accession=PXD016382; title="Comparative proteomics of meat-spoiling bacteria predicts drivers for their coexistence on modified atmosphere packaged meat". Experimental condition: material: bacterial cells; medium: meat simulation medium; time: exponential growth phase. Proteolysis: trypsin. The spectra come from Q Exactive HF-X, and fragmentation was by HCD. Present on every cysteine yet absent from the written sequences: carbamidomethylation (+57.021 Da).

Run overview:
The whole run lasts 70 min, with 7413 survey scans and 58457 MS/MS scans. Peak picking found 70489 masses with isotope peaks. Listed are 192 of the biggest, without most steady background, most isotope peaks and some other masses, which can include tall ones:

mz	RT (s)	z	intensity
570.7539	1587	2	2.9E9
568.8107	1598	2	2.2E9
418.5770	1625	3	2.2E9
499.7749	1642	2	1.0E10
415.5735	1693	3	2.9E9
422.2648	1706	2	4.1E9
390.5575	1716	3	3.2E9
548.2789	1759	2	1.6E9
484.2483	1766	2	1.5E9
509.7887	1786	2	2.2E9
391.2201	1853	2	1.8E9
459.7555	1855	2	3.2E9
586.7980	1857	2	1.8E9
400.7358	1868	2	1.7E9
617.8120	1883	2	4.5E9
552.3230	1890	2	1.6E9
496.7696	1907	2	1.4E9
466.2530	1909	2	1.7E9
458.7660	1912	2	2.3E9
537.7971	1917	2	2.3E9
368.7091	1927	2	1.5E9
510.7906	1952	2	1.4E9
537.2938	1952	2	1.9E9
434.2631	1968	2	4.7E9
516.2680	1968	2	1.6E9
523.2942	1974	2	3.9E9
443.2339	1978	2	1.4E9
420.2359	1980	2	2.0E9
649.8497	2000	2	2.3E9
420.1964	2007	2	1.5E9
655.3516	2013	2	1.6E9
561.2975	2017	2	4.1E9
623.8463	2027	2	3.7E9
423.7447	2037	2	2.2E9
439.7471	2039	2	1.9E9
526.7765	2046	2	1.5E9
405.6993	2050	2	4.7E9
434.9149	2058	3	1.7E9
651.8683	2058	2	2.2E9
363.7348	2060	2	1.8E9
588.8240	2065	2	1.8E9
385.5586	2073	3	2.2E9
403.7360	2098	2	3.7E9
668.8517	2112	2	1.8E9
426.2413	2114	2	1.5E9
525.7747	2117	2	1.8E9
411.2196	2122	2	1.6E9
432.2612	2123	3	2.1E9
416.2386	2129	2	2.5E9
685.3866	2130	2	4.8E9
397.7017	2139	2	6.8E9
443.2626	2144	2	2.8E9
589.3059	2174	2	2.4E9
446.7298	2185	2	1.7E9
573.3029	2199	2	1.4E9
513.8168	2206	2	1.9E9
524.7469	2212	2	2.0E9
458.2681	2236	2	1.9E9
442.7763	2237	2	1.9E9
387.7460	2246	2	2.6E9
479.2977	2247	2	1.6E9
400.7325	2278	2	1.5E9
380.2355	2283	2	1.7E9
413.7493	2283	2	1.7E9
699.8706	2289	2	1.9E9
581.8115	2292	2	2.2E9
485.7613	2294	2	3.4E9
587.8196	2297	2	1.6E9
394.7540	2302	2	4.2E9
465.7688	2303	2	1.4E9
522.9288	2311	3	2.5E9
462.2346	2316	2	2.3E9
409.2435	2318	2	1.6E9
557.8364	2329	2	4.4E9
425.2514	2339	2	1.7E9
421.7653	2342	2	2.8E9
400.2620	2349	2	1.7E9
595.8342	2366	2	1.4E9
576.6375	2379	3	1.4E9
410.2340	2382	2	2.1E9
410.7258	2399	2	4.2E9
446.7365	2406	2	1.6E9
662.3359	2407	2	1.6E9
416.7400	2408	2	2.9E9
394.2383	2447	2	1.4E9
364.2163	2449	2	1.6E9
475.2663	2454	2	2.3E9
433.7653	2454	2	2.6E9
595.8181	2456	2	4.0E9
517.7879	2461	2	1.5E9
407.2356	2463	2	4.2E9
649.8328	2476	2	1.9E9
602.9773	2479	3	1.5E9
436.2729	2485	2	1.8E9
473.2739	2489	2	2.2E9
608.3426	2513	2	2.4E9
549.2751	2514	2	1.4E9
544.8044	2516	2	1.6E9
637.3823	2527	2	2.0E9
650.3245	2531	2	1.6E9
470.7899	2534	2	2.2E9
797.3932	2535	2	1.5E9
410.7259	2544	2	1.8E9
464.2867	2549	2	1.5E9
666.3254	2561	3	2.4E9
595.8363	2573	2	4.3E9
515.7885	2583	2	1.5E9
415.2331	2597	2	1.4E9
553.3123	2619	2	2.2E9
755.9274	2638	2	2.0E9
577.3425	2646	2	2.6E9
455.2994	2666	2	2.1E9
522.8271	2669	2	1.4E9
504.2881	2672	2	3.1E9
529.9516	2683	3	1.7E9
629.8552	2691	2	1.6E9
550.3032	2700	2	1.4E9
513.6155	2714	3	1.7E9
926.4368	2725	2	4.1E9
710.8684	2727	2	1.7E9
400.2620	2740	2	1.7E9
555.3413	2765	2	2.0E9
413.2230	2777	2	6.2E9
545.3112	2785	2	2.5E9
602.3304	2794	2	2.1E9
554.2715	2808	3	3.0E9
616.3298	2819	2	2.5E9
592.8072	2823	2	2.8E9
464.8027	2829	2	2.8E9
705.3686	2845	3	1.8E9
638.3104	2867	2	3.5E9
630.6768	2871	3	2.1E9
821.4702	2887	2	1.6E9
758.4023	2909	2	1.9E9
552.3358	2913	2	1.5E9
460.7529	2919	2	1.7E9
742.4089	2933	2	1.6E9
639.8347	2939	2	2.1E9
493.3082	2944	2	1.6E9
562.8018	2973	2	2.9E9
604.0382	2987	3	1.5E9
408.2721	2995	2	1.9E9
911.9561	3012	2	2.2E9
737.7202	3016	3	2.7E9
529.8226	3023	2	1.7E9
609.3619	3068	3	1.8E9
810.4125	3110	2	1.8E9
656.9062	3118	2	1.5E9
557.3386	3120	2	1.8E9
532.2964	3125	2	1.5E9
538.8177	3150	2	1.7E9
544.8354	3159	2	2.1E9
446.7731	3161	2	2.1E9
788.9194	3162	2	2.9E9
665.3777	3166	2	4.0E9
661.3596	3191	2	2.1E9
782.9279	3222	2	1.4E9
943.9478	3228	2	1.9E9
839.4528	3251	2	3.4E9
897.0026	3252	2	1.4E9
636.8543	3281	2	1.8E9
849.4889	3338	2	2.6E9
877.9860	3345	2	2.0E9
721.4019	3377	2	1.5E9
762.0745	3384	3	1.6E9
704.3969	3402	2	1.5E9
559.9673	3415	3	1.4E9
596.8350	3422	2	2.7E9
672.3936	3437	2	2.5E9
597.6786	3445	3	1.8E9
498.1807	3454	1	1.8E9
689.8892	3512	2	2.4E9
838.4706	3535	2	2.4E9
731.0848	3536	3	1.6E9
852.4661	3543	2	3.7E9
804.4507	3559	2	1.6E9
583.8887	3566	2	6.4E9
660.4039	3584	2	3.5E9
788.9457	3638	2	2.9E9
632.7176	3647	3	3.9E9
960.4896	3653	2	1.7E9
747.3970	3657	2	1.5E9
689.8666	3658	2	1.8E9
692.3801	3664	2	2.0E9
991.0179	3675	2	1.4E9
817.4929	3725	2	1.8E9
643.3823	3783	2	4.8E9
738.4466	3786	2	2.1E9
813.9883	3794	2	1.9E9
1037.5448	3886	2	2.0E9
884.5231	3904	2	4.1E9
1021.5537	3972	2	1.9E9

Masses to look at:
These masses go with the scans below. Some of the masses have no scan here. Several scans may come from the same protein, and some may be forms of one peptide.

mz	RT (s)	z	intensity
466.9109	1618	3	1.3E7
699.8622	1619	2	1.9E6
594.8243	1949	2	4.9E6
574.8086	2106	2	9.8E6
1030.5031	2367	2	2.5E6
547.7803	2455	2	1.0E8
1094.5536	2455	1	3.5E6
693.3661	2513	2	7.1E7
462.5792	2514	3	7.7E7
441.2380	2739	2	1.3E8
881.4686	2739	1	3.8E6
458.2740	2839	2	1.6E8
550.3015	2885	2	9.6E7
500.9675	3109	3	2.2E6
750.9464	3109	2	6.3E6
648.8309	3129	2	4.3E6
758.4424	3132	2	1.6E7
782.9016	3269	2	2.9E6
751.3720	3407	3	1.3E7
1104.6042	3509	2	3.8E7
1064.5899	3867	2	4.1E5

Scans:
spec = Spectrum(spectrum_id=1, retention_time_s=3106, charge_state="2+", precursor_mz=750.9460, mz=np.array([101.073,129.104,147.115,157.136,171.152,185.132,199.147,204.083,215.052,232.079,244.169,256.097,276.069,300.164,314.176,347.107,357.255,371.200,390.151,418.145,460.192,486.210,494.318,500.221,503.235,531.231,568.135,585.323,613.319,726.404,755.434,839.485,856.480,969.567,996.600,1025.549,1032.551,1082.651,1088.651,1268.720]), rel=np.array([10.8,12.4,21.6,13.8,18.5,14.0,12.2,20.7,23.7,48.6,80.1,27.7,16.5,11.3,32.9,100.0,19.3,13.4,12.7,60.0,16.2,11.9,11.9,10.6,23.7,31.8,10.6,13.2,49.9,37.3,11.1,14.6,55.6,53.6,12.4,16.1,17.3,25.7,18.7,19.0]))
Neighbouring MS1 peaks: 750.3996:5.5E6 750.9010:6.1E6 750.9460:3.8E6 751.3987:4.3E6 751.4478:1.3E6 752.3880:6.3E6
Matched peaks: y(1)+ at 147.12, y(12)+ at 1088.65, b(2)+ at 199.15, b(3)+ at 314.18, a(2)+ at 171.15
Likeliest peptide: VVDVGTGSGAIAITLK
Estimated confidence: very likely, 90%
Protein: Release factor glutamine methyltransferase (prmC, A0A1D2LSR5)

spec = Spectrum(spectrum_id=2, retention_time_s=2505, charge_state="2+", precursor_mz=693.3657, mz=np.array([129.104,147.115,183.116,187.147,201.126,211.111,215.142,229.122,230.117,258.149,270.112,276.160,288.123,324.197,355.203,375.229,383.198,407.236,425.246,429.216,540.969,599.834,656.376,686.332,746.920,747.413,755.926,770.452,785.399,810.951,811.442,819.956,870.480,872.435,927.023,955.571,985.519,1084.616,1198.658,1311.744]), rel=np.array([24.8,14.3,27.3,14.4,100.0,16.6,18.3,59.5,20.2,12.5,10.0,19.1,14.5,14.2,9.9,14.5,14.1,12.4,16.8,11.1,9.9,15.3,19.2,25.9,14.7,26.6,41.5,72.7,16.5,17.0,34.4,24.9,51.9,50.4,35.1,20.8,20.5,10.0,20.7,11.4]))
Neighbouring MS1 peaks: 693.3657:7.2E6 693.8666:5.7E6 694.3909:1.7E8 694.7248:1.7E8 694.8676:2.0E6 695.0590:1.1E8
Matched peaks: y(6)+ at 686.33, y(7)+ at 785.40, y(8)+ at 872.44, y(9)+ at 985.52, b(3)+ at 288.12, b(3)-H2O+ at 270.11, b(4)-H2O+ at 383.20
Likeliest peptide: EGTLLSVATDSHR
Estimated confidence: very likely, 90%
Protein: Beta sliding clamp (dnaN, A0A2X0S664)

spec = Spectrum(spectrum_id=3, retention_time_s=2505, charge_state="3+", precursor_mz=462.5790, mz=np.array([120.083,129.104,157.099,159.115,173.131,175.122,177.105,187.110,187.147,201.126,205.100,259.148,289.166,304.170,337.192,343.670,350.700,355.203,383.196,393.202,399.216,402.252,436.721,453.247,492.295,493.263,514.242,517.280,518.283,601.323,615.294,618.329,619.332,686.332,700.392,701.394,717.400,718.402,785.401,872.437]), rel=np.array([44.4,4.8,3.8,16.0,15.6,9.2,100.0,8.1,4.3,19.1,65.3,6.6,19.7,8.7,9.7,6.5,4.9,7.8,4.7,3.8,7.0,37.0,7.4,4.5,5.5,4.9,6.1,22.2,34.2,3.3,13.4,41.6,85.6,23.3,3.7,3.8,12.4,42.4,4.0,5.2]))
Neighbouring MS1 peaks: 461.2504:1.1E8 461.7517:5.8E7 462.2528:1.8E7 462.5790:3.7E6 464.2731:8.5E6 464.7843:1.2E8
Same neutral mass as scan 2, in a different charge state and at about the same time. Recurring here: scan 2's y(6)+, y(7)+ and y(8)+.
Matched peaks: y(1)+ at 175.12, y(3)+ at 399.22, y(4)+ at 514.24, y(5)+ at 615.29, y(6)+ at 686.33, y(6)++ at 343.67, y(7)+ at 785.40, y(7)++ at 393.20, y(8)+ at 872.44, y(8)++ at 436.72, y(9)++ at 493.26, b(6)+ at 601.32, b(7)+ at 700.39, b(4)-H2O+ at 383.20
Likeliest peptide: EGTLLSVATDSHR
Estimated confidence: very likely, 90%
Protein: Beta sliding clamp (dnaN, A0A2X0S664)
Likely also present: GFVTDIGGR (2+), giving b(2)+ at 205.10, y(3)+ at 289.17, b(3)+ at 304.17, y(4)+ at 402.25, y(5)+ at 517.28, y(6)+ at 618.33, y(7)+ at 717.40

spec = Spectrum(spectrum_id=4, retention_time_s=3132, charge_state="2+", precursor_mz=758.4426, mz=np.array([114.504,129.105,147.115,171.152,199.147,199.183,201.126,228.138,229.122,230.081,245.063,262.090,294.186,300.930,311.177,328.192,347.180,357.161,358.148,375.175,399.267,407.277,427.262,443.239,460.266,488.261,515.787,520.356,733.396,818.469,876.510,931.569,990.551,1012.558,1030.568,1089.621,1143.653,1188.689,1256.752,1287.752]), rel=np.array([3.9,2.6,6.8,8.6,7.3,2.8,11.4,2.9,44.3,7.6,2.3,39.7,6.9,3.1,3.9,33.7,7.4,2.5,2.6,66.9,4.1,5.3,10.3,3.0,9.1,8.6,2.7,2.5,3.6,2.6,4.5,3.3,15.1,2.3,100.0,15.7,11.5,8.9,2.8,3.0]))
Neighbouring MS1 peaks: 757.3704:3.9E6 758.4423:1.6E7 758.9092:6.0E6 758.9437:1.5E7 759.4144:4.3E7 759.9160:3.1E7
Matched peaks: y(1)+ at 147.12, y(2)+ at 294.19, y(4)+ at 520.36, y(7)+ at 876.51, y(8)+ at 990.55, y(9)+ at 1089.62, y(10)+ at 1188.69, y(11)+ at 1287.75, b(2)+ at 229.12, b(3)+ at 328.19, b(4)+ at 427.26, y(1)-H2O+ at 129.11, a(2)+ at 201.13, a(4)+ at 399.27
Likeliest peptide: VEVVVNNNQILFK
Estimated confidence: near certain, 99%
Protein: Beta sliding clamp (dnaN, A0A2X0S664)
Likely also present: M(+15.99)NLIPTVIEQTSR (2+), giving b(2)+ at 262.09, b(3)+ at 375.18, b(4)+ at 488.26, y(6)+ at 733.40, y(9)+ at 1030.57, y(10)+ at 1143.65

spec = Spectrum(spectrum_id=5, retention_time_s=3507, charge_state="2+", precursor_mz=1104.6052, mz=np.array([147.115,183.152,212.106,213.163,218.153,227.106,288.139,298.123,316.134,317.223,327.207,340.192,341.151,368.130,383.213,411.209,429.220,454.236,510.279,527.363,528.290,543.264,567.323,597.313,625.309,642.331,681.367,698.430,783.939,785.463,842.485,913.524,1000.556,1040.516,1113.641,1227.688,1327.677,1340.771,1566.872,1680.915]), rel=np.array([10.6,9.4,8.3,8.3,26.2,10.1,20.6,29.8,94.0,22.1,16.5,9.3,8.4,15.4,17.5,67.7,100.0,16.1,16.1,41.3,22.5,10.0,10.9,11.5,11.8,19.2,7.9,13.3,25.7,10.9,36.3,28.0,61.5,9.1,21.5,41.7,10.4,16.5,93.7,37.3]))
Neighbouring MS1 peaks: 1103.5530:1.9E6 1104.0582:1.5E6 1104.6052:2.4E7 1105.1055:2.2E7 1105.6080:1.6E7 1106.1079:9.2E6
Matched peaks: y(1)+ at 147.12, y(2)+ at 218.15, y(3)+ at 317.22, y(5)+ at 527.36, y(7)+ at 698.43, y(8)+ at 785.46, y(9)+ at 842.49, y(10)+ at 913.52, y(11)+ at 1000.56, y(12)+ at 1113.64, y(13)+ at 1227.69, y(14)+ at 1340.77, y(16)+ at 1566.87, y(16)++ at 783.94, y(17)+ at 1680.92, b(2)+ at 316.13, b(3)+ at 429.22, b(4)+ at 528.29, b(5)+ at 642.33, b(2)-H2O+ at 298.12, b(3)-H2O+ at 411.21, b(4)-H2O+ at 510.28, b(5)-NH3+ at 625.31, a(2)+ at 288.14, internal NP at 212.11, internal LV at 213.16, internal PE at 227.11, internal LVN at 327.21, internal PEL at 340.19, internal NPE at 341.15, internal NPEL at 454.24, internal PELNL at 567.32
Likeliest peptide: EWLVNPELNLSAGSGNPIVAK
Estimated confidence: near certain, 99%
Protein: MBL fold metallo-hydrolase (yqgX, A0A1D2KCQ7)

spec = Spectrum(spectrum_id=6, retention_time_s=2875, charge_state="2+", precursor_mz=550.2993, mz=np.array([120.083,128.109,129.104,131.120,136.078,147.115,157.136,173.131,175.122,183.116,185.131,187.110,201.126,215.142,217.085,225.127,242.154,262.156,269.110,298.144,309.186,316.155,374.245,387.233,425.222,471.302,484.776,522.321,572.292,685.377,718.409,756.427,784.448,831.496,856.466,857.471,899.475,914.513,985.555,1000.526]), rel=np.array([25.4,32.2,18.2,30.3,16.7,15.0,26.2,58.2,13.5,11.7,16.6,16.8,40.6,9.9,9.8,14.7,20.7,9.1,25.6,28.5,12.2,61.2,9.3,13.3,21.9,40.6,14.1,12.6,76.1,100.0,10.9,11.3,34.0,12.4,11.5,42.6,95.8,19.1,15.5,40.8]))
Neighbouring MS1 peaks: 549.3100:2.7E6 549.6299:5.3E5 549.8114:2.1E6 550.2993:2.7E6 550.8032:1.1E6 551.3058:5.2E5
Matched peaks: y(1)+ at 175.12, y(2)+ at 262.16, y(3)+ at 425.22, y(4)+ at 572.29, y(5)+ at 685.38, y(6)+ at 784.45, y(7)+ at 899.48, y(8)+ at 1000.53, b(2)+ at 201.13, b(3)+ at 316.16, b(2)-H2O+ at 183.12, b(3)-H2O+ at 298.14, a(2)+ at 173.13, internal TD at 217.09, immonium F at 120.08, immonium Y at 136.08
Likeliest peptide: VTDVLFYSR
Estimated confidence: near certain, 99%
Protein: Beta sliding clamp (dnaN, A0A2X0S664)

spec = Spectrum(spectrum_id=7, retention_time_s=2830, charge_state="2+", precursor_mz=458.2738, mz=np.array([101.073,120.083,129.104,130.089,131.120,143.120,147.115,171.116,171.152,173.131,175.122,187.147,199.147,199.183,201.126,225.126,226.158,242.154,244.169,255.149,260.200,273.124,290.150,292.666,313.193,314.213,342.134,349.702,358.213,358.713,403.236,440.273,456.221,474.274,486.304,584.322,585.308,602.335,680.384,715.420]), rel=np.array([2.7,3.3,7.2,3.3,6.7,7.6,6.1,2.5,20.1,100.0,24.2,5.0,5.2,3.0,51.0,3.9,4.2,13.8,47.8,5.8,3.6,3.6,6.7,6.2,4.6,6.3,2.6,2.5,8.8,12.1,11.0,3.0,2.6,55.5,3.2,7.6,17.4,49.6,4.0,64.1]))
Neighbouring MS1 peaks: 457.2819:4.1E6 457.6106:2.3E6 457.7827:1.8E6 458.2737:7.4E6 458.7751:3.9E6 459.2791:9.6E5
Matched peaks: y(1)+ at 175.12, y(2)+ at 290.15, y(3)+ at 403.24, y(4)+ at 474.27, y(5)+ at 602.34, y(6)+ at 715.42, y(6)++ at 358.21, b(2)+ at 201.13, b(3)+ at 314.21, y(2)-NH3+ at 273.12, y(5)-H2O+ at 584.32, y(5)-NH3+ at 585.31, y(5)-H2O++ at 292.67, y(6)-NH3++ at 349.70, a(2)+ at 173.13, internal LQ at 242.15, internal LQA at 313.19, immonium Q at 101.07
Likeliest peptide: SLLQAIDR
Estimated confidence: near certain, 99%
Protein: Beta sliding clamp (dnaN, A0A2X0S664)

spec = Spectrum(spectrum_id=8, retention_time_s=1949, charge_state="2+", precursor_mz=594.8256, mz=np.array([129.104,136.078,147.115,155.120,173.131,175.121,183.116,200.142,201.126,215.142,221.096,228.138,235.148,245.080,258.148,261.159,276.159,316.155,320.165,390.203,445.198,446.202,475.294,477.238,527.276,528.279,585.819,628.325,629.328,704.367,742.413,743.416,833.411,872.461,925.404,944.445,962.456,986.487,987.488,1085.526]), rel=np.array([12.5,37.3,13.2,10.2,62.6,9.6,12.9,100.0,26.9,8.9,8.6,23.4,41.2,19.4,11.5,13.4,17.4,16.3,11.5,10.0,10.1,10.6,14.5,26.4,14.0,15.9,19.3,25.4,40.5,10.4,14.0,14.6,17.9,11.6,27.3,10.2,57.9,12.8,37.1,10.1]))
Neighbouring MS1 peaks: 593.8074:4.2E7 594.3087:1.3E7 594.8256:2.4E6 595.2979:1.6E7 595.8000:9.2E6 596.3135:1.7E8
Matched peaks: y(1)+ at 147.12, y(2)+ at 261.16, y(4)+ at 475.29, precursor-H2O++ at 585.82
Likeliest peptide: QSGEQAITINK
Estimated confidence: very likely, 90%
Protein: Divergent PAP2 family protein (BTBSAS_220013, A0A1D2L1H4)

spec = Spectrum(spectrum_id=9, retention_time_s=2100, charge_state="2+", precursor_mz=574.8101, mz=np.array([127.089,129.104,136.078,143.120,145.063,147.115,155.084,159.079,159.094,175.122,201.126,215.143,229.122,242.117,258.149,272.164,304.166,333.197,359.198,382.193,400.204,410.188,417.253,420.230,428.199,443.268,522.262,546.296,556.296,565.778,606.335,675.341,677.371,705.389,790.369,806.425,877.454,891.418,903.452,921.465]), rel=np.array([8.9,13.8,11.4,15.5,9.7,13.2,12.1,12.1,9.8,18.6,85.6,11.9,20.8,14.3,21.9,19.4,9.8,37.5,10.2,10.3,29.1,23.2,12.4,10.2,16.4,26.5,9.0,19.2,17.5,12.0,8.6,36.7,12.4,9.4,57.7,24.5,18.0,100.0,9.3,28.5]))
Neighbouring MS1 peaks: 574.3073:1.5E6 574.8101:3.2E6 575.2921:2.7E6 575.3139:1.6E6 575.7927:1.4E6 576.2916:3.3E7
Matched peaks: y(1)+ at 147.12, y(4)+ at 443.27, y(5)+ at 606.34, y(6)+ at 677.37, y(8)+ at 877.45, b(2)+ at 159.08, b(3)+ at 272.16, y(1)-H2O+ at 129.10, y(2)-NH3+ at 201.13, immonium Y at 136.08
Likeliest peptide: SALAEAYPQAK
Estimated confidence: near certain, 99%
Protein: Release factor glutamine methyltransferase (prmC, A0A1D2LSR5)

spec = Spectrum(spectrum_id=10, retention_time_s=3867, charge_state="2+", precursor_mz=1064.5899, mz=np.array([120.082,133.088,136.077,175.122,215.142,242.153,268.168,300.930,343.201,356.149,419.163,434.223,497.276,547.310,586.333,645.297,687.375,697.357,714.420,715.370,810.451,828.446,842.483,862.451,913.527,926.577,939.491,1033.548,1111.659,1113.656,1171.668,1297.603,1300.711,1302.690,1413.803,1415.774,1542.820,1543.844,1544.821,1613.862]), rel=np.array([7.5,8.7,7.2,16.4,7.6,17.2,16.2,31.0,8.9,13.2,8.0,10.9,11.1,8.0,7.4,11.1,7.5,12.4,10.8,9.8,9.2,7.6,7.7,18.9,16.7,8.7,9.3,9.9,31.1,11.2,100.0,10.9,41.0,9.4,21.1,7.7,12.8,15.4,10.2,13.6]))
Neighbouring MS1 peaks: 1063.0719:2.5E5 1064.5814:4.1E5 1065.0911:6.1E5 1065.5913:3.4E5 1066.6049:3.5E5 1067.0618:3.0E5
Matched peaks: y(1)+ at 175.12, y(3)+ at 434.22, y(4)+ at 547.31, y(7)+ at 862.45, y(10)+ at 1171.67, y(10)++ at 586.33, y(11)+ at 1300.71, y(12)+ at 1413.80, y(13)+ at 1542.82, y(14)+ at 1613.86, b(7)+ at 715.37, b(8)+ at 828.45, b(3)-H2O+ at 268.17, b(5)-H2O+ at 497.28, b(7)-H2O+ at 697.36, b(8)-H2O+ at 810.45, b(9)-H2O+ at 939.49, a(7)+ at 687.38, internal TL at 215.14, internal LQ at 242.15, internal TLQ at 343.20
Likeliest peptide: ATLQTAELEPVISEVLMQR
Estimated confidence: near certain, 99%
Protein: Release factor glutamine methyltransferase (prmC, A0A1D2LSR5)

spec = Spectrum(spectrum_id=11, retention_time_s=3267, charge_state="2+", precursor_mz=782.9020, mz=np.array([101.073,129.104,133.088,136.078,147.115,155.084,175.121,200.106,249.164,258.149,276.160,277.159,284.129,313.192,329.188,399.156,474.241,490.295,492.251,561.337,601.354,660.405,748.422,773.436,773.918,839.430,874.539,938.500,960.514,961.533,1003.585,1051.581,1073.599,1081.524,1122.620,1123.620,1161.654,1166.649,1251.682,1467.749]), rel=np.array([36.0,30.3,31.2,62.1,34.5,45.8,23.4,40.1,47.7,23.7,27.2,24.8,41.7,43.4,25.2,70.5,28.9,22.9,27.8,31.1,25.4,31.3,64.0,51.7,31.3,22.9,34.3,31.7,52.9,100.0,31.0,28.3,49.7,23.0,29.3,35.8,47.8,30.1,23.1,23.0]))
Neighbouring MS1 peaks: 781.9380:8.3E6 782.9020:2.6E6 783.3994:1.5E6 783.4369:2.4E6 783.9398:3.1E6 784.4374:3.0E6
Matched peaks: y(1)+ at 147.12, y(2)+ at 276.16, y(4)+ at 490.30, y(5)+ at 561.34, y(6)+ at 660.41, y(8)+ at 874.54, y(9)+ at 1003.59, y(10)+ at 1166.65, y(13)+ at 1467.75, b(2)+ at 155.08, b(3)+ at 284.13, b(4)+ at 399.16, y(1)-H2O+ at 129.10, y(2)-H2O+ at 258.15, immonium Y at 136.08
Likeliest peptide: PGEDYETIVATIEK
Estimated confidence: near certain, 99%
Protein: MBL fold metallo-hydrolase (yqgX, A0A1D2KCQ7)

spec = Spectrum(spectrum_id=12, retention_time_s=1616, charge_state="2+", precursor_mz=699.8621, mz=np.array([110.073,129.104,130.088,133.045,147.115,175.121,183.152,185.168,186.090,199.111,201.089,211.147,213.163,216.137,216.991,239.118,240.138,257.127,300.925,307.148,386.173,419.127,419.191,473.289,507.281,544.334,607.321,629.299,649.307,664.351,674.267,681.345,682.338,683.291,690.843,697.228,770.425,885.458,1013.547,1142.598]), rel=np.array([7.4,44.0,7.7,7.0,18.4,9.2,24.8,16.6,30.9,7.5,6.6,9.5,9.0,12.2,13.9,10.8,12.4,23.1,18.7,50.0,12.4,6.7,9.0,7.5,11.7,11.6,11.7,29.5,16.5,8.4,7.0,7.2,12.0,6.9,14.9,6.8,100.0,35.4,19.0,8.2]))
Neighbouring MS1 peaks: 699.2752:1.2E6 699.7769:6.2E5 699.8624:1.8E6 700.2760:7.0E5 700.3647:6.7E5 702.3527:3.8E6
Matched peaks: y(1)+ at 175.12, y(4)+ at 473.29, y(5)+ at 544.33, y(7)+ at 770.43, y(8)+ at 885.46, y(9)+ at 1013.55, y(9)++ at 507.28, y(10)+ at 1142.60, y(11)++ at 607.32, b(2)+ at 186.09, b(3)+ at 257.13, b(4)+ at 386.17, b(6)+ at 629.30, b(3)-H2O+ at 239.12, internal AE at 201.09
Likeliest peptide: ANAEKDPEAGLQR
Estimated confidence: near certain, 99%
Protein: Divergent PAP2 family protein (BTBSAS_220013, A0A1D2L1H4)

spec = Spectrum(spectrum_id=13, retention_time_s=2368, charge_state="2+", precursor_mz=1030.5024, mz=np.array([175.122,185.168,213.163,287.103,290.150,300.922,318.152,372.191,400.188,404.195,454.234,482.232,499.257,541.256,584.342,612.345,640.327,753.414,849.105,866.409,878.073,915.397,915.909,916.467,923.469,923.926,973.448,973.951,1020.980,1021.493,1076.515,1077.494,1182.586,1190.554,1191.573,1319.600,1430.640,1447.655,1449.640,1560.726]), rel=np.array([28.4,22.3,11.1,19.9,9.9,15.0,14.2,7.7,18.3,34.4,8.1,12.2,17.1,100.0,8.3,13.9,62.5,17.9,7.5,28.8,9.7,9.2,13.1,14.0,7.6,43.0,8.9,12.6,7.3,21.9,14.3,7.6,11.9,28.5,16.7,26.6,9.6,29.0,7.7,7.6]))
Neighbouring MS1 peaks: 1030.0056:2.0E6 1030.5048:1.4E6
Matched peaks: y(1)+ at 175.12, y(2)+ at 290.15, y(3)+ at 404.20, y(4)+ at 541.26, y(5)+ at 640.33, y(6)+ at 753.41, y(7)+ at 916.47, y(8)+ at 1076.52, y(9)+ at 1190.55, y(10)+ at 1319.60, y(11)+ at 1447.66, y(12)+ at 1560.73, y(14)++ at 866.41, y(15)++ at 923.93, y(16)++ at 973.45, b(2)+ at 213.16, b(5)+ at 499.26, b(6)+ at 612.35, y(11)-NH3+ at 1430.64, y(15)-NH3++ at 915.40, b(5)-NH3+ at 482.23, a(2)+ at 185.17, precursor-NH3++ at 1021.49, internal N(+0.98)GN at 287.10, internal N(+0.98)GNI at 400.19, y(16)++ 13C at 973.95
Likeliest peptide: IVN(+0.98)GNIQENCYIVHNDR via the M+1 peak
Estimated confidence: very likely, 90%
Protein: MBL fold metallo-hydrolase (yqgX, A0A1D2KCQ7)

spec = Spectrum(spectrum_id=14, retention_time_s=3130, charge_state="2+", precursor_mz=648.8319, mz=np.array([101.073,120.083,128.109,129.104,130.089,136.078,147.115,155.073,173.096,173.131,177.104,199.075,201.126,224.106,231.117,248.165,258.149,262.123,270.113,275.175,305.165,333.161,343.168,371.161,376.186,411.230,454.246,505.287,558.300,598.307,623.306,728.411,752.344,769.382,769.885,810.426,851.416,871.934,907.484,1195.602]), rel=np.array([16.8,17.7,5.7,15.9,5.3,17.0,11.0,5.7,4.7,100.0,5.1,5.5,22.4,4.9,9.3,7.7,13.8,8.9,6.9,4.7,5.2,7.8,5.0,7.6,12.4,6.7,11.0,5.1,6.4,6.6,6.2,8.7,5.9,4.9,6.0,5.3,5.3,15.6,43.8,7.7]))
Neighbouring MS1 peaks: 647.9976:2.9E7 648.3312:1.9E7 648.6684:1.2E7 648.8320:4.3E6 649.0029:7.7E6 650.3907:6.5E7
Matched peaks: y(6)+ at 810.43, y(7)+ at 907.48, y(7)++ at 454.25, b(2)-H2O+ at 199.08, b(3)-H2O+ at 270.11, b(4)-H2O+ at 371.16, immonium Y at 136.08
Likeliest peptide: ESATPYMDLIR via the M+1 peak
Estimated confidence: toss-up, 55%
Protein: MarR family transcriptional regulator (BTBSAS_10050, A0A1D2LLG5), if the peptide is right

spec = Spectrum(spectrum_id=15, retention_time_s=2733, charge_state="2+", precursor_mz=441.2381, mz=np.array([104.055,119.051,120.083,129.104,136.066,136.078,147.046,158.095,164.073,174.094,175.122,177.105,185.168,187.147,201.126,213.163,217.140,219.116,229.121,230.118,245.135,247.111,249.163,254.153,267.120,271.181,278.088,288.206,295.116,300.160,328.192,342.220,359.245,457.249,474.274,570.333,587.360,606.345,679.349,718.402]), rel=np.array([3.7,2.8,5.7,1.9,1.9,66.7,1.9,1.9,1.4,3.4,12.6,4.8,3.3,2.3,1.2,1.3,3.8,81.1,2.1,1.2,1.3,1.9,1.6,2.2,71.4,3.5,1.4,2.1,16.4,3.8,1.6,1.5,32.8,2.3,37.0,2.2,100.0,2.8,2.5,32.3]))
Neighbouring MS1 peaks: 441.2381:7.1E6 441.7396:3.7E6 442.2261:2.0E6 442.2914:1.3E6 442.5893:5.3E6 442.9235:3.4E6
Matched peaks: y(1)+ at 175.12, y(2)+ at 288.21, y(3)+ at 359.25, y(4)+ at 474.27, y(5)+ at 587.36, y(6)+ at 718.40, b(2)+ at 295.12, y(1)-NH3+ at 158.10, y(2)-NH3+ at 271.18, y(3)-NH3+ at 342.22, y(4)-NH3+ at 457.25, y(5)-NH3+ at 570.33, a(2)+ at 267.12, internal ID-CO at 201.13, internal MI-CO at 217.14, internal ID at 229.12, internal MI at 245.14, internal IDA at 300.16, immonium M at 104.06, immonium Y at 136.08
Likeliest peptide: YMIDALR
Estimated confidence: near certain, 99%
Protein: Beta sliding clamp (dnaN, A0A2X0S664)

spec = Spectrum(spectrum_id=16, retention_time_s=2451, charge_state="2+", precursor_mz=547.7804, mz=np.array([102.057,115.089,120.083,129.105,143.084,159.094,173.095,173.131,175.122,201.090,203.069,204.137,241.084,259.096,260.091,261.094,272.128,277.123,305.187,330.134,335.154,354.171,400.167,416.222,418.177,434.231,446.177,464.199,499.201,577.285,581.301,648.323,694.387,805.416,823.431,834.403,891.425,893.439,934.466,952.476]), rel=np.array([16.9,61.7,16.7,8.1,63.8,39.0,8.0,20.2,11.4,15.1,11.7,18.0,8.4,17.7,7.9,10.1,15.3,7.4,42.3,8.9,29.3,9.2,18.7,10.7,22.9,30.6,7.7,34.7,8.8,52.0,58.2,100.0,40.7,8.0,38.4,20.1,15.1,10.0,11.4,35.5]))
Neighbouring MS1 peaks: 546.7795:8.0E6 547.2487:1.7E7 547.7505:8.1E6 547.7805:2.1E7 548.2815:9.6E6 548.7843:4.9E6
Matched peaks: y(2)+ at 204.14, y(3)+ at 305.19, y(4)+ at 434.23, y(5)+ at 581.30, y(6)+ at 694.39, y(7)+ at 823.43, y(8)+ at 952.48, b(2)+ at 143.08, b(3)+ at 272.13, b(8)+ at 891.43, y(1)-H2O+ at 129.11, y(4)-H2O+ at 416.22, y(7)-H2O+ at 805.42, y(8)-H2O+ at 934.47, a(2)+ at 115.09, internal AE-CO at 173.10, internal AE at 201.09, internal EE-H2O at 241.08, internal EE at 259.10, internal FE at 277.12, internal AEE at 330.13, immonium E at 102.06, immonium F at 120.08
Likeliest peptide: AAEELFETGK
Estimated confidence: near certain, 99%
Protein: MBL fold metallo-hydrolase (yqgX, A0A1D2KCQ7)

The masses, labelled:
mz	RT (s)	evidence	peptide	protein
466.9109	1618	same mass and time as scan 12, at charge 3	ANAEKDPEAGLQR	Divergent PAP2 family protein (A0A1D2L1H4)
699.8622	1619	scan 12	ANAEKDPEAGLQR	Divergent PAP2 family protein (A0A1D2L1H4)
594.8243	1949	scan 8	QSGEQAITINK	Divergent PAP2 family protein (A0A1D2L1H4)
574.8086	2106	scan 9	SALAEAYPQAK	prmC
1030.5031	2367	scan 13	IVN(+0.98)GNIQENCYIVHNDR via the M+1 peak	yqgX
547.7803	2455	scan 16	AAEELFETGK	yqgX
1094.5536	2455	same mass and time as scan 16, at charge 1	AAEELFETGK	yqgX
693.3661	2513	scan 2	EGTLLSVATDSHR	dnaN
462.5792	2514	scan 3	EGTLLSVATDSHR	dnaN
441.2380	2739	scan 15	YMIDALR	dnaN
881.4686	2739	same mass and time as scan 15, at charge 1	YMIDALR	dnaN
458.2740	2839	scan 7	SLLQAIDR	dnaN
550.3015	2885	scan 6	VTDVLFYSR	dnaN
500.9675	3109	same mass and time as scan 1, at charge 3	VVDVGTGSGAIAITLK	prmC
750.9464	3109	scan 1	VVDVGTGSGAIAITLK	prmC
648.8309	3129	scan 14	ESATPYMDLIR via the M+1 peak (uncertain)	MarR family transcriptional regulator (A0A1D2LLG5), if the peptide is right
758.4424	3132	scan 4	VEVVVNNNQILFK	dnaN
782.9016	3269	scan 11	PGEDYETIVATIEK	yqgX
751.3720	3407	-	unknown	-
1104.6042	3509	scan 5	EWLVNPELNLSAGSGNPIVAK	yqgX
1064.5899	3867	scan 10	ATLQTAELEPVISEVLMQR	prmC

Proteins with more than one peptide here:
- Scans 1, 9 and 10: 3 peptides of Release factor glutamine methyltransferase (prmC, A0A1D2LSR5). These scans cover residues 12-30, 115-130 and 252-262 of its 280 residues.
- Scans 2, 3, 4, 6, 7 and 15: 5 peptides of Beta sliding clamp (dnaN, A0A2X0S664). These scans cover residues 171-183, 222-243, 270-277 and 334-340 of its 381 residues.
- Scans 5, 11, 13 and 16: 4 peptides of MBL fold metallo-hydrolase (yqgX, A0A1D2KCQ7). These scans cover residues 7-23, 30-43 and 83-113 of its 205 residues.
- Scans 8 and 12: 2 peptides of Divergent PAP2 family protein (BTBSAS_220013, A0A1D2L1H4). These scans cover residues 91-101 and 115-127 of its 159 residues.